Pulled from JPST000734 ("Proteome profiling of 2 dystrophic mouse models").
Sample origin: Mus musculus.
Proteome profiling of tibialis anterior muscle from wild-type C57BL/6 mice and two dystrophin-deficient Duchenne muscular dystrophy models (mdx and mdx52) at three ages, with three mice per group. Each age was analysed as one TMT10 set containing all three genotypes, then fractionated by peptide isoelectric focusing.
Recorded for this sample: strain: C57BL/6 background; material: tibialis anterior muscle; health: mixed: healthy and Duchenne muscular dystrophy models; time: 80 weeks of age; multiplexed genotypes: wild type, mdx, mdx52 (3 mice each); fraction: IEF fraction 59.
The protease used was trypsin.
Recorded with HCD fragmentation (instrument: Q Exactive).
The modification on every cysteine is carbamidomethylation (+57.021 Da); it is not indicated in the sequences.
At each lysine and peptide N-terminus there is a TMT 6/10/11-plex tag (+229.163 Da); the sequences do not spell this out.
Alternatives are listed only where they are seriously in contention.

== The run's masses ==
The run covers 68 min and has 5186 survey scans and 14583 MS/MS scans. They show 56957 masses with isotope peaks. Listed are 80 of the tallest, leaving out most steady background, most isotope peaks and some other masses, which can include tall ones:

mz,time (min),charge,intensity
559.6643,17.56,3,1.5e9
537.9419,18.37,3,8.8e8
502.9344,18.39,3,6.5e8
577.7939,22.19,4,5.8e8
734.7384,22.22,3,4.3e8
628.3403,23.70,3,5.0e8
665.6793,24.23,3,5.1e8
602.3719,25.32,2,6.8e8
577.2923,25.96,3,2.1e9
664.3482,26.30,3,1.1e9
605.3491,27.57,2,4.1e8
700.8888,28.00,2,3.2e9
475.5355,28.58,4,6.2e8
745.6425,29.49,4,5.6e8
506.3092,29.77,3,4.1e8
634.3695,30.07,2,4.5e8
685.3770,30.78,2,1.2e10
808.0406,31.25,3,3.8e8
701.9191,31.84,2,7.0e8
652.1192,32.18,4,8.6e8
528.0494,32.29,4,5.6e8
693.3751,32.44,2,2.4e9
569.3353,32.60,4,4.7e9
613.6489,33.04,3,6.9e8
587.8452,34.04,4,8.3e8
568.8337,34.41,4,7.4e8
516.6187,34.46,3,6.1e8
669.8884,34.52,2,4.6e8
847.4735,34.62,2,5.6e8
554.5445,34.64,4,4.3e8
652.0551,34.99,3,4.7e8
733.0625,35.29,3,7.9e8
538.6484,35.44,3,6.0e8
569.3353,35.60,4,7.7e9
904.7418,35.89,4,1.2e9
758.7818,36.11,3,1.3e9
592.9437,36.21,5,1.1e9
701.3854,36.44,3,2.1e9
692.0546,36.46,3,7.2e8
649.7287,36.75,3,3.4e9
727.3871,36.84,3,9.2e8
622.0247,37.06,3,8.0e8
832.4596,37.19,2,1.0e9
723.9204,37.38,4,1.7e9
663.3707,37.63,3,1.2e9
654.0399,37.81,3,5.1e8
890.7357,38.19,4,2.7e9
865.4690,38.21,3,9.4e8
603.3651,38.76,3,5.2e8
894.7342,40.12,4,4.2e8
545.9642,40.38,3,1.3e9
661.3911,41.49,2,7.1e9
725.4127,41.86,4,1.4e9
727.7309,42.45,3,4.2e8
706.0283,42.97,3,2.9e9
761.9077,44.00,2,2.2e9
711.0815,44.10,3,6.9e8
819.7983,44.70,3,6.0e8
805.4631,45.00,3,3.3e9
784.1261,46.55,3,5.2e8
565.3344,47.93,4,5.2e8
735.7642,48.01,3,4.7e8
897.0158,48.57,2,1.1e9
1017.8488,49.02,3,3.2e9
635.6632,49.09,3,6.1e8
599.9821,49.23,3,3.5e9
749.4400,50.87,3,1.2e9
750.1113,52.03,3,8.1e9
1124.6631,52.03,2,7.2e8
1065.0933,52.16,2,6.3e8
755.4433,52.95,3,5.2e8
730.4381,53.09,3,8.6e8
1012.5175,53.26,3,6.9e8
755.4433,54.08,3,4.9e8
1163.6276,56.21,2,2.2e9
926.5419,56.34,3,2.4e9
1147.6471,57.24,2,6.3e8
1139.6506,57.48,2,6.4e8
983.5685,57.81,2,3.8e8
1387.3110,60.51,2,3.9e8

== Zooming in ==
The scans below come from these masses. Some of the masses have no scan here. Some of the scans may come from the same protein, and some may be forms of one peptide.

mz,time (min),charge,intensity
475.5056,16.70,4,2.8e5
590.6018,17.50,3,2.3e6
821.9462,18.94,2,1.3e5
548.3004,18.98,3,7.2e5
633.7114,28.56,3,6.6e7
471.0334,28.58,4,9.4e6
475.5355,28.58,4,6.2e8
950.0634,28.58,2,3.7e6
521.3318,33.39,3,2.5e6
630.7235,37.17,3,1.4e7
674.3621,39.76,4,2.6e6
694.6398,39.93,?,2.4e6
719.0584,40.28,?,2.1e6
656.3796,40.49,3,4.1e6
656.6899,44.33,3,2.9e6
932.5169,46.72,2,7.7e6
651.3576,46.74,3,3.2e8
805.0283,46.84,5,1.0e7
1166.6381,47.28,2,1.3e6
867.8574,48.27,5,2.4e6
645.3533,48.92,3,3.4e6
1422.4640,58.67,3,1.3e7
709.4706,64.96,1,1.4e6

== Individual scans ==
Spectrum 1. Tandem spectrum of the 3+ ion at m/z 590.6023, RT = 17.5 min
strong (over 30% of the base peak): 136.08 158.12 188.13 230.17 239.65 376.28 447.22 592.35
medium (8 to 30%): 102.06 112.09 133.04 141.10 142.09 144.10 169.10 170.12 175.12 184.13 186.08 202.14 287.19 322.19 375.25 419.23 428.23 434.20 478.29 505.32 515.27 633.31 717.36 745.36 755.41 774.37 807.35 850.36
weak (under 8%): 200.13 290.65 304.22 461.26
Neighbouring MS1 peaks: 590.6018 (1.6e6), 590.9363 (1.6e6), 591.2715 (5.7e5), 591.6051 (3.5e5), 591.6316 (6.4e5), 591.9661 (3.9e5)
Identified fragments: y1 at 175.12; y2 at 322.19; y3 at 478.29; y3²⁺ at 239.65; y7²⁺ at 434.20; b1 at 287.19; b2 at 447.22; b5 at 774.37; y3-NH3 at 461.26; y5-NH3 at 633.31; y7-NH3 at 850.36; a2 at 419.23; imm E at 102.06; imm R-NH3 at 112.09; imm C(cam) at 133.04; tag ion at 230.17
ID: GCPTEEGCGDRFR
Match confidence: 99%
Protein: Complement component C7 (C7, D3YXF5)

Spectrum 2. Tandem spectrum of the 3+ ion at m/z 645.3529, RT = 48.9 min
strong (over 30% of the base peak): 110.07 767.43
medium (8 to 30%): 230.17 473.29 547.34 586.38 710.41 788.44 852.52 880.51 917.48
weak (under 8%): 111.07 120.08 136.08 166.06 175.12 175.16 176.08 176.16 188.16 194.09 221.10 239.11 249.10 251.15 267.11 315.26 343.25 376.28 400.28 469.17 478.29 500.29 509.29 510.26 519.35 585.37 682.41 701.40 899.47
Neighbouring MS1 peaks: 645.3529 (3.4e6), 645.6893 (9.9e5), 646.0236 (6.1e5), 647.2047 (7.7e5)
Identified fragments: y1 at 376.28; y2 at 473.29; y3 at 586.38; y4 at 701.40; y5 at 788.44; y6 at 917.48; b1 at 343.25; b2 at 400.28; b3 at 547.34; b4 at 710.41; b5 at 767.43; b6 at 880.51; b7²⁺ at 509.29; y6-H2O at 899.47; b7-H2O²⁺ at 500.29; a1 at 315.26; a3 at 519.35; a4 at 682.41; a6 at 852.52; int(HE-CO) at 239.11; int(HE-H2O) at 249.10; int(LH) at 251.15; int(HE) at 267.11; int(HESD) at 469.17; imm H at 110.07; imm F at 120.08; imm Y at 136.08; tag ion at 230.17
ID: LGFYGLHESDLD[Dehydrated]K
Match confidence: 90%
Protein: 2-oxoglutarate dehydrogenase complex component E1 (Ogdh, Q60597)

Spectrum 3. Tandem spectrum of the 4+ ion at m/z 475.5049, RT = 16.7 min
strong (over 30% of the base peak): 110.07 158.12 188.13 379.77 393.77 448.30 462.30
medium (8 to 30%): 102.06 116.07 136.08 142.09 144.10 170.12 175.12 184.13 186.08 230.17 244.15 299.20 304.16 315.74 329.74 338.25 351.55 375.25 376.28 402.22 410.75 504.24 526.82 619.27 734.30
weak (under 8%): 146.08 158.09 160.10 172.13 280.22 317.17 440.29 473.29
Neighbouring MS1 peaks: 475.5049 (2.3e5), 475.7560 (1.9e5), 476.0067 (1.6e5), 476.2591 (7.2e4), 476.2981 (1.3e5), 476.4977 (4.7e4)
Identified fragments: y1 at 175.12; y2 at 304.16; y4 at 504.24; y5 at 619.27; y6 at 734.30; b2²⁺ at 329.74; b3²⁺ at 393.77; b4²⁺ at 462.30; b5²⁺ at 526.82; b5³⁺ at 351.55; y1-NH3 at 158.09; imm E at 102.06; imm H at 110.07; tag ion at 230.17
ID: KAQHELDDAEER
Match confidence: 99%
Protein: Myosin-7B (Myh7b, A2AQP0)

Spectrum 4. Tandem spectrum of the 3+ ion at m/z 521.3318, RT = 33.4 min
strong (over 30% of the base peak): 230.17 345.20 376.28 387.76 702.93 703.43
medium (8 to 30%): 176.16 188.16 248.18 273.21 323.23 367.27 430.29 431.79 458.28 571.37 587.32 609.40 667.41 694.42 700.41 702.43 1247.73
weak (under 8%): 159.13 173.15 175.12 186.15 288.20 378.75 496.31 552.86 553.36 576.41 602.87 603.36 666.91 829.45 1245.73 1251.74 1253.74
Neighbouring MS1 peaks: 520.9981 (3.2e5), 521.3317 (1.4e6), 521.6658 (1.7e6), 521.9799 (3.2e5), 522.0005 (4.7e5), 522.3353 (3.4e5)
Identified fragments: y1 at 376.28; y2²⁺ at 367.27; y3²⁺ at 431.79; y4²⁺ at 496.31; y5²⁺ at 552.86; y6²⁺ at 609.40; b1 at 345.20; b2 at 458.28; b3 at 571.37; b4 at 700.41; b5 at 829.45; b3-H2O at 553.36; a2 at 430.29; tag ion at 230.17
ID: DLLEEKK
Match confidence: 99%
Protein: Kelch-like protein 41 (Klhl41, A2AUC9)

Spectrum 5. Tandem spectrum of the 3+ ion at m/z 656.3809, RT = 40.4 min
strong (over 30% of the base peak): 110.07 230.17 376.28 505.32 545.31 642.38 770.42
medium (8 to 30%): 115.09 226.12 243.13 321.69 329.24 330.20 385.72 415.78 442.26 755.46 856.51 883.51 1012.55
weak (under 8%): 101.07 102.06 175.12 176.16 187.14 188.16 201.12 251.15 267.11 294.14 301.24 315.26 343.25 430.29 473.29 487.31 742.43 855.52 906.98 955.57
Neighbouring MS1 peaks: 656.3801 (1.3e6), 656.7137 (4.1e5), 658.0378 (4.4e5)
Identified fragments: y1 at 376.28; y2 at 505.32; y3²⁺ at 321.69; y4 at 755.46; y5 at 856.51; y6 at 955.57; b1 at 329.24; b2 at 430.29; b3 at 545.31; b5 at 770.42; b6 at 883.51; b7 at 1012.55; y2-H2O at 487.31; a1 at 301.24; a5 at 742.43; a6 at 855.52; int(VT) at 201.12; int(PQ) at 226.12; int(LE) at 243.13; int(LH) at 251.15; int(HE) at 267.11; imm Q at 101.07; imm E at 102.06; imm H at 110.07; tag ion at 230.17
ID: VTDPQLEVTLHEK
Match confidence: 99%
Protein: Platelet-derived growth factor receptor beta (Pdgfrb, P05622)

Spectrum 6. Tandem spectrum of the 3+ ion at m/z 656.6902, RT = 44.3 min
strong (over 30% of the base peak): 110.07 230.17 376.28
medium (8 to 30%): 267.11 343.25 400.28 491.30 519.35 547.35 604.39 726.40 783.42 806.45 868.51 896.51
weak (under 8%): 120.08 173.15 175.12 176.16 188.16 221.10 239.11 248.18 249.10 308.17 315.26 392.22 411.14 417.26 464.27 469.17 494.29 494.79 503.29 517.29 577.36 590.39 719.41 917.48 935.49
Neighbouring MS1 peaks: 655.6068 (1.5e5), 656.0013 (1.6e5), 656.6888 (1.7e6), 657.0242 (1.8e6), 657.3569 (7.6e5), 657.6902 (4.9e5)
Identified fragments: no assignments
ID: no peptide assigned

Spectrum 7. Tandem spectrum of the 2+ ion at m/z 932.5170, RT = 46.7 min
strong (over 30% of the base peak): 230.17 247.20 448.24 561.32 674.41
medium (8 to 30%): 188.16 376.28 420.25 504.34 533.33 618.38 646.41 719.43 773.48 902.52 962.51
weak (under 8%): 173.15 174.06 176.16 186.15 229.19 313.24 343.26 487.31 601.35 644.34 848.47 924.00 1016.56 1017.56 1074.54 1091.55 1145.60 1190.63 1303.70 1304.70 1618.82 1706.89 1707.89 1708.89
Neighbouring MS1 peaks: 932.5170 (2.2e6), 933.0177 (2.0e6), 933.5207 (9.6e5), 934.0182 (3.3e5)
Identified fragments: y1 at 376.28; y2 at 504.34; y3 at 618.38; y4 at 719.43; y5 at 848.47; y6 at 962.51; y7 at 1091.55; y8 at 1190.63; y9 at 1303.70; b1 at 448.24; b2 at 561.32; b3 at 674.41; b4 at 773.48; b5 at 902.52; b6 at 1016.56; b7 at 1145.60; y2-NH3 at 487.31; y3-NH3 at 601.35; y7-NH3 at 1074.54; a1 at 420.25; a2 at 533.33; a3 at 646.41; precursor-NH3²⁺ at 924.00; tag ion at 230.17; b6 isotope at 1017.56; y9 isotope at 1304.70
ID: W[Dioxidation]LLVENETNQK
Match confidence: 90%
Protein: von Willebrand factor A domain-containing protein 8 (Vwa8, Q8CC88)

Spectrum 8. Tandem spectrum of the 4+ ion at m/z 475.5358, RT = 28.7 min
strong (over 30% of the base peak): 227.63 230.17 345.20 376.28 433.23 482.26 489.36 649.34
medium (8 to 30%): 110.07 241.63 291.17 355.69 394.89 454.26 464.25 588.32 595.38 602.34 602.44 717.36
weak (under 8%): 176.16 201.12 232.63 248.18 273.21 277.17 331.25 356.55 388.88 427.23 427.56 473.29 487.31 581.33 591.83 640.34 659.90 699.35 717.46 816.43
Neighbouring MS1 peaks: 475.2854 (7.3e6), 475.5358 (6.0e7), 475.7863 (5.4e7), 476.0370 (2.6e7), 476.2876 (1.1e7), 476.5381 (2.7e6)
Identified fragments: y1 at 376.28; y2 at 489.36; y3 at 602.44; y6²⁺ at 595.38; y7²⁺ at 659.90; y8³⁺ at 473.29; b1 at 345.20; b2 at 482.26; b2²⁺ at 241.63; b3 at 581.33; b3²⁺ at 291.17; b4²⁺ at 355.69; b5³⁺ at 356.55; b6²⁺ at 591.83; b6³⁺ at 394.89; b7²⁺ at 649.34; b7³⁺ at 433.23; b2-H2O at 464.25; b2-H2O²⁺ at 232.63; b7-H2O²⁺ at 640.34; a2 at 454.26; int(EK) at 487.31; int(KDD) at 588.32; int(EKD) at 602.34; int(EKDD) at 717.36; imm H at 110.07; tag ion at 230.17
ID: DHVEKDDIIK
Match confidence: 99%
Protein: Kelch-like protein 41 (Klhl41, A2AUC9)

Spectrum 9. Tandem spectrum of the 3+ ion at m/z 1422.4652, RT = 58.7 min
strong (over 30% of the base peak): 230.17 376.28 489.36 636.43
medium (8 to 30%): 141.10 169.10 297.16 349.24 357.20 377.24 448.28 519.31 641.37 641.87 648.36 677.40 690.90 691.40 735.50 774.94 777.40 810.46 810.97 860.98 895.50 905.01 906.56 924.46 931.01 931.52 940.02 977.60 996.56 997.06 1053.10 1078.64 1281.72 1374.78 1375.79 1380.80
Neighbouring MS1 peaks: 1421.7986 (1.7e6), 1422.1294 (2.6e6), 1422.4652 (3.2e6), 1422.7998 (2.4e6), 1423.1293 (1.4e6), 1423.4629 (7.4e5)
Identified fragments: y1 at 376.28; y2 at 489.36; y3 at 636.43; y4 at 735.50; y6 at 906.56; y7 at 977.60; y8 at 1078.64; y11 at 1374.78; b1 at 377.24; b2 at 448.28; b3 at 519.31; b4 at 648.36; b5 at 777.40; b6 at 924.46; b7 at 1281.72; b7²⁺ at 641.37; b8 at 1380.80; b8²⁺ at 690.90; b10²⁺ at 774.94; b11²⁺ at 810.46; b12²⁺ at 860.98; b14²⁺ at 940.02; b15²⁺ at 996.56; b16²⁺ at 1053.10; b13-H2O²⁺ at 895.50; b14-H2O²⁺ at 931.01; b14-NH3²⁺ at 931.52; a1 at 349.24; int(PA-CO) at 141.10; int(PA) at 169.10; int(PAQ) at 297.16; tag ion at 230.17; b7²⁺ isotope at 641.87; b8²⁺ isotope at 691.40; b11²⁺ isotope at 810.97; b15²⁺ isotope at 997.06
ID: FAAEEFKVPAATSAIITNDGIGINPAQTAGNVFLK as its M+2 isotope
Match confidence: 95%
Protein: Ubiquitin-fold modifier 1 (Ufm1, P61961)

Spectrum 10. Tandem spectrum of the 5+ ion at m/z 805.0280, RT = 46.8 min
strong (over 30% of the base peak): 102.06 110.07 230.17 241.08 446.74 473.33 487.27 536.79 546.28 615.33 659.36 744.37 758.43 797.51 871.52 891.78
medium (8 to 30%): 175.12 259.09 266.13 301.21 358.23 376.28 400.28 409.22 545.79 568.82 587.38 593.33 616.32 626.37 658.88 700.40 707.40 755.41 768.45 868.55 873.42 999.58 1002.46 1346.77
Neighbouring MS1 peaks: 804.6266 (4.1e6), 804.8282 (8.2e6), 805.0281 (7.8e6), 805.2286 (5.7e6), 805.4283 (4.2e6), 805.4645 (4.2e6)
Identified fragments: y1 at 175.12; y3 at 409.22; y4 at 546.28; y5 at 659.36; y6 at 758.43; y7 at 871.52; y8 at 999.58; y9²⁺ at 568.82; y11 at 1346.77; b1 at 301.21; b2 at 358.23; b3 at 487.27; b4 at 615.33; b5 at 744.37; b6 at 873.42; b7 at 1002.46; b17³⁺ at 891.78; int(EE-H2O) at 241.08; int(EE) at 259.09; int(HQ) at 266.13; imm E at 102.06; imm H at 110.07; tag ion at 230.17
ID: AGEQEEEEEEVEEKKPDPLHQLVLHFSR as its M+2 isotope
Match confidence: 99%
Protein: Ryanodine receptor 1 (Ryr1, E9PZQ0)

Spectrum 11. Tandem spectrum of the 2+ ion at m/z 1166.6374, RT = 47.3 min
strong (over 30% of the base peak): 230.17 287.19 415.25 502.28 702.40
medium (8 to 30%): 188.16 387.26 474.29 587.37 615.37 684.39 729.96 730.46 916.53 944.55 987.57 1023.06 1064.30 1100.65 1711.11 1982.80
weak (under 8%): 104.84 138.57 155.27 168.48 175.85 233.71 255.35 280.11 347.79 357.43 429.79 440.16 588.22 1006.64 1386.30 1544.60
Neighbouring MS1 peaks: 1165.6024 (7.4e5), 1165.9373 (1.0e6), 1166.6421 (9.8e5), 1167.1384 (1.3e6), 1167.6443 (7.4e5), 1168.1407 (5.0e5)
Identified fragments: b1 at 287.19; b2 at 415.25; b3 at 502.28; b4 at 615.37; b5 at 702.40; b7 at 916.53; b8 at 987.57; b9 at 1100.65; b5-H2O at 684.39; a2 at 387.26; a3 at 474.29; a4 at 587.37; tag ion at 230.17
ID: GQSISITAIKPCAEEAAQ
Match confidence: 90%
Protein: Complement component C7 (C7, D3YXF5)

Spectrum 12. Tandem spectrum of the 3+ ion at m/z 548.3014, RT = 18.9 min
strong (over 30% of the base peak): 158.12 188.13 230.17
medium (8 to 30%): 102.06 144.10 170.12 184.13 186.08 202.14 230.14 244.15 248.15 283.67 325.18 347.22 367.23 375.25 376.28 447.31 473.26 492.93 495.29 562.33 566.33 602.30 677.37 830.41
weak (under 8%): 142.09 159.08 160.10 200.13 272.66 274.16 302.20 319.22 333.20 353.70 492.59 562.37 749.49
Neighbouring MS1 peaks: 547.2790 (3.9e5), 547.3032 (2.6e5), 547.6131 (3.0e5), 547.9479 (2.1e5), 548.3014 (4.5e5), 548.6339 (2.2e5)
Identified fragments: y1 at 376.28; y2 at 447.31; y3 at 562.33; y4 at 677.37; b1 at 367.23; b2 at 495.29; b2²⁺ at 248.15; b3 at 566.33; b3²⁺ at 283.67; b4-H2O²⁺ at 325.18; b5-H2O²⁺ at 353.70; imm E at 102.06; tag ion at 230.17
ID: HQATGELDDAK
Match confidence: 99%
Protein: von Willebrand factor A domain-containing protein 8 (Vwa8, Q8CC88)

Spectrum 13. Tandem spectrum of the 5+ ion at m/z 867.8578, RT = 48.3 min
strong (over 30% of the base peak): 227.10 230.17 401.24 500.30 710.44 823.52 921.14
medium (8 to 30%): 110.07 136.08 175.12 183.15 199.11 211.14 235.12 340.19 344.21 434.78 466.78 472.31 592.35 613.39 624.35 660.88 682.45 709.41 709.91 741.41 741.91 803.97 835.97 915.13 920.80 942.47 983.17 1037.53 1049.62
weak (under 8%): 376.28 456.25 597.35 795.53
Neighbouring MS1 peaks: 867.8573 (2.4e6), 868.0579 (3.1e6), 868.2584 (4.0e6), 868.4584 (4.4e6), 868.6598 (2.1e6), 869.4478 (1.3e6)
Identified fragments: y1 at 376.28; y6²⁺ at 466.78; y9²⁺ at 624.35; y11²⁺ at 741.41; b1 at 344.21; b2 at 401.24; b3 at 500.30; b4 at 597.35; b5 at 710.44; b6 at 823.52; b8 at 1049.62; y4-CH4SO at 613.39; y6-CH4SO²⁺ at 434.78; y9-CH4SO²⁺ at 592.35; y11-CH4SO²⁺ at 709.41; a3 at 472.31; a5 at 682.45; a6 at 795.53; int(PL-CO) at 183.15; int(PE-CO) at 199.11; int(PL) at 211.14; int(PE) at 227.10; int(PH) at 235.12; int(LPE) at 340.19; imm H at 110.07; imm Y at 136.08; tag ion at 230.17; y11-CH4SO²⁺ isotope at 709.91; y11²⁺ isotope at 741.91
ID: NGVPLLPELYSVPPDRVDEEYQNPHTVDRVPM[Oxidation]GK
Match confidence: 90%
Protein: Phosphorylase b kinase regulatory subunit alpha, skeletal muscle isoform (Phka1, P18826)

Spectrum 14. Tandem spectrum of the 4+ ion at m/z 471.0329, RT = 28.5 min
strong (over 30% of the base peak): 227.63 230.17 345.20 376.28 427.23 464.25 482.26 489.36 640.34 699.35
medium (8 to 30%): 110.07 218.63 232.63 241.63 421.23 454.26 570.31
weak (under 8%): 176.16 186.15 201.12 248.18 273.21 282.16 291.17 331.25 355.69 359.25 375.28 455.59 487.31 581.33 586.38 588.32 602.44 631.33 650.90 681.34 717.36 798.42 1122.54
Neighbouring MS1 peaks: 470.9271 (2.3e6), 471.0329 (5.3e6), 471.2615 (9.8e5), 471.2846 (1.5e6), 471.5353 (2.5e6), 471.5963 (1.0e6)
Identified fragments: y1 at 376.28; y2 at 489.36; y3 at 602.44; y6²⁺ at 586.38; y7²⁺ at 650.90; b1 at 345.20; b2 at 482.26; b2²⁺ at 241.63; b3 at 581.33; b3²⁺ at 291.17; b4²⁺ at 355.69; b7²⁺ at 640.34; b7³⁺ at 427.23; y1-NH3 at 359.25; b2-H2O at 464.25; b2-H2O²⁺ at 232.63; b3-H2O²⁺ at 282.16; b7-H2O²⁺ at 631.33; a2 at 454.26; int(EK) at 487.31; int(KD[Dehydrated]D) at 570.31; int(EKD[Dehydrated]D) at 699.35; imm H at 110.07; tag ion at 230.17
ID: DHVEKD[Dehydrated]DIIK
Match confidence: 45%
Other candidates: DHVEKDD[Dehydrated]IIK 45%
Too few site-determining ions to place the modification firmly.
Protein: Kelch-like protein 41 (Klhl41, A2AUC9)

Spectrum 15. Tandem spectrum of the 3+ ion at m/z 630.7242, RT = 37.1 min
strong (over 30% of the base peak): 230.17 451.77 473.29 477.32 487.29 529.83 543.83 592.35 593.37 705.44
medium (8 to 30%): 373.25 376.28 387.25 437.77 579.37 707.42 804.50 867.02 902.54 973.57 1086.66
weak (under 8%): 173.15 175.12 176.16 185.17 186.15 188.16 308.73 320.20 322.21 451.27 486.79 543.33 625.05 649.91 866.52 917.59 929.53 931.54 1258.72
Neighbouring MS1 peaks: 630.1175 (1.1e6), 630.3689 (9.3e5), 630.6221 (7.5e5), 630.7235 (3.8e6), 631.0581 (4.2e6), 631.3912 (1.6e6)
Identified fragments: y1 at 376.28; y2 at 477.32; y3 at 592.35; y4 at 705.44; y5 at 804.50; y6 at 917.59; b3²⁺ at 387.25; b4 at 902.54; b4²⁺ at 451.77; b5 at 973.57; b5²⁺ at 487.29; b6 at 1086.66; b6²⁺ at 543.83; b7²⁺ at 593.37; b8²⁺ at 649.91; b9²⁺ at 707.42; tag ion at 230.17
ID: GKEEALVLDTK
Match confidence: 99%
Protein: Protein unc-45 homolog B (Unc45b, Q8CGY6)

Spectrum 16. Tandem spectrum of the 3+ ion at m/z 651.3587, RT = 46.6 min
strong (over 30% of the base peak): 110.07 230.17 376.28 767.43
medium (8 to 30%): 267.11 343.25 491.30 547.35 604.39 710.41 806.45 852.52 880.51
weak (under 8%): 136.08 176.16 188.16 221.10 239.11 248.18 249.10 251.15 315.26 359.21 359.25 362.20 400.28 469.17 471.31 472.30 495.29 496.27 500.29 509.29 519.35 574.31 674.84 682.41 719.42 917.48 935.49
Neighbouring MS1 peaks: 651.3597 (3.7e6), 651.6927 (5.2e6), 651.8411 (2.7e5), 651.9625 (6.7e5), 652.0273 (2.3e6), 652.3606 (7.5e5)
Against scan 2, the neutral mass is about 18.02 Da heavier. Recurring here: scan 2's b1, b2, b3, b4, b5, b6, b7²⁺ and y1. Moved by the same mass: scan 2's y2 to 491.30, y3 to 604.39, y4 to 719.42, y5 to 806.45, y6 to 935.49.
Identified fragments: y1 at 376.28; y2 at 491.30; y3 at 604.39; y4 at 719.42; y5 at 806.45; y6 at 935.49; b1 at 343.25; b2 at 400.28; b3 at 547.35; b4 at 710.41; b5 at 767.43; b6 at 880.51; b7²⁺ at 509.29; b10²⁺ at 674.84; y1-NH3 at 359.25; y6-H2O at 917.48; b7-H2O²⁺ at 500.29; a1 at 315.26; a3 at 519.35; a4 at 682.41; a6 at 852.52; int(HE-CO) at 239.11; int(HE-H2O) at 249.10; int(LH) at 251.15; int(HE) at 267.11; int(HESD) at 469.17; imm H at 110.07; imm Y at 136.08; tag ion at 230.17
ID: LGFYGLHESDLDK
Match confidence: 99%
Protein: 2-oxoglutarate dehydrogenase complex component E1 (Ogdh, Q60597)

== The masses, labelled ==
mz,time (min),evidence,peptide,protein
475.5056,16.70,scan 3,KAQHELDDAEER,Myh7b
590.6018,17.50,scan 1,GCPTEEGCGDRFR,C7
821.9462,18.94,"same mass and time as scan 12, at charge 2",HQATGELDDAK,Vwa8
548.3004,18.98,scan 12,HQATGELDDAK,Vwa8
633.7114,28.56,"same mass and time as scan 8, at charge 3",DHVEKDDIIK,Klhl41
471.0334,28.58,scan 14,DHVEKD[Dehydrated]DIIK (site uncertain),Klhl41
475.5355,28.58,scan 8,DHVEKDDIIK,Klhl41
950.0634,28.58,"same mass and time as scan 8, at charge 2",DHVEKDDIIK,Klhl41
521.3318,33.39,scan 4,DLLEEKK,Klhl41
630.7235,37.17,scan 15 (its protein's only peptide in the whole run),GKEEALVLDTK,Unc45b (rests on one peptide)
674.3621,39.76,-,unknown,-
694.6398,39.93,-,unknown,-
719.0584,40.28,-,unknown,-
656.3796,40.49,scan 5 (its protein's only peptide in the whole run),VTDPQLEVTLHEK,Pdgfrb (rests on one peptide)
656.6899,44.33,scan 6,unknown,-
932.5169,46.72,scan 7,W[Dioxidation]LLVENETNQK,Vwa8
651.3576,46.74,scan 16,LGFYGLHESDLDK,Ogdh
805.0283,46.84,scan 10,AGEQEEEEEEVEEKKPDPLHQLVLHFSR as its M+2 isotope,Ryr1
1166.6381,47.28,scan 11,GQSISITAIKPCAEEAAQ,C7
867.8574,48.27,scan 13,NGVPLLPELYSVPPDRVDEEYQNPHTVDRVPM[Oxidation]GK,Phka1
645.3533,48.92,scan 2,LGFYGLHESDLD[Dehydrated]K,Ogdh
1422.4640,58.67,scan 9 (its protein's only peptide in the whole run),FAAEEFKVPAATSAIITNDGIGINPAQTAGNVFLK as its M+2 isotope,Ufm1 (rests on one peptide)
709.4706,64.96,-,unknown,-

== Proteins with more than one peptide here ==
- Scans 1 and 11: 2 peptides of Complement component C7 (C7, D3YXF5). These scans cover residues 78-90 and 828-845 of its 845 residues.
- Scans 4, 8 and 14: 2 peptides of Kelch-like protein 41 (Klhl41, A2AUC9). These scans cover residues 25-31 and 234-243 of its 606 residues.
- Scans 7 and 12: 2 peptides of von Willebrand factor A domain-containing protein 8 (Vwa8, Q8CC88). These scans cover residues 1279-1289 and 1673-1683 of its 1905 residues.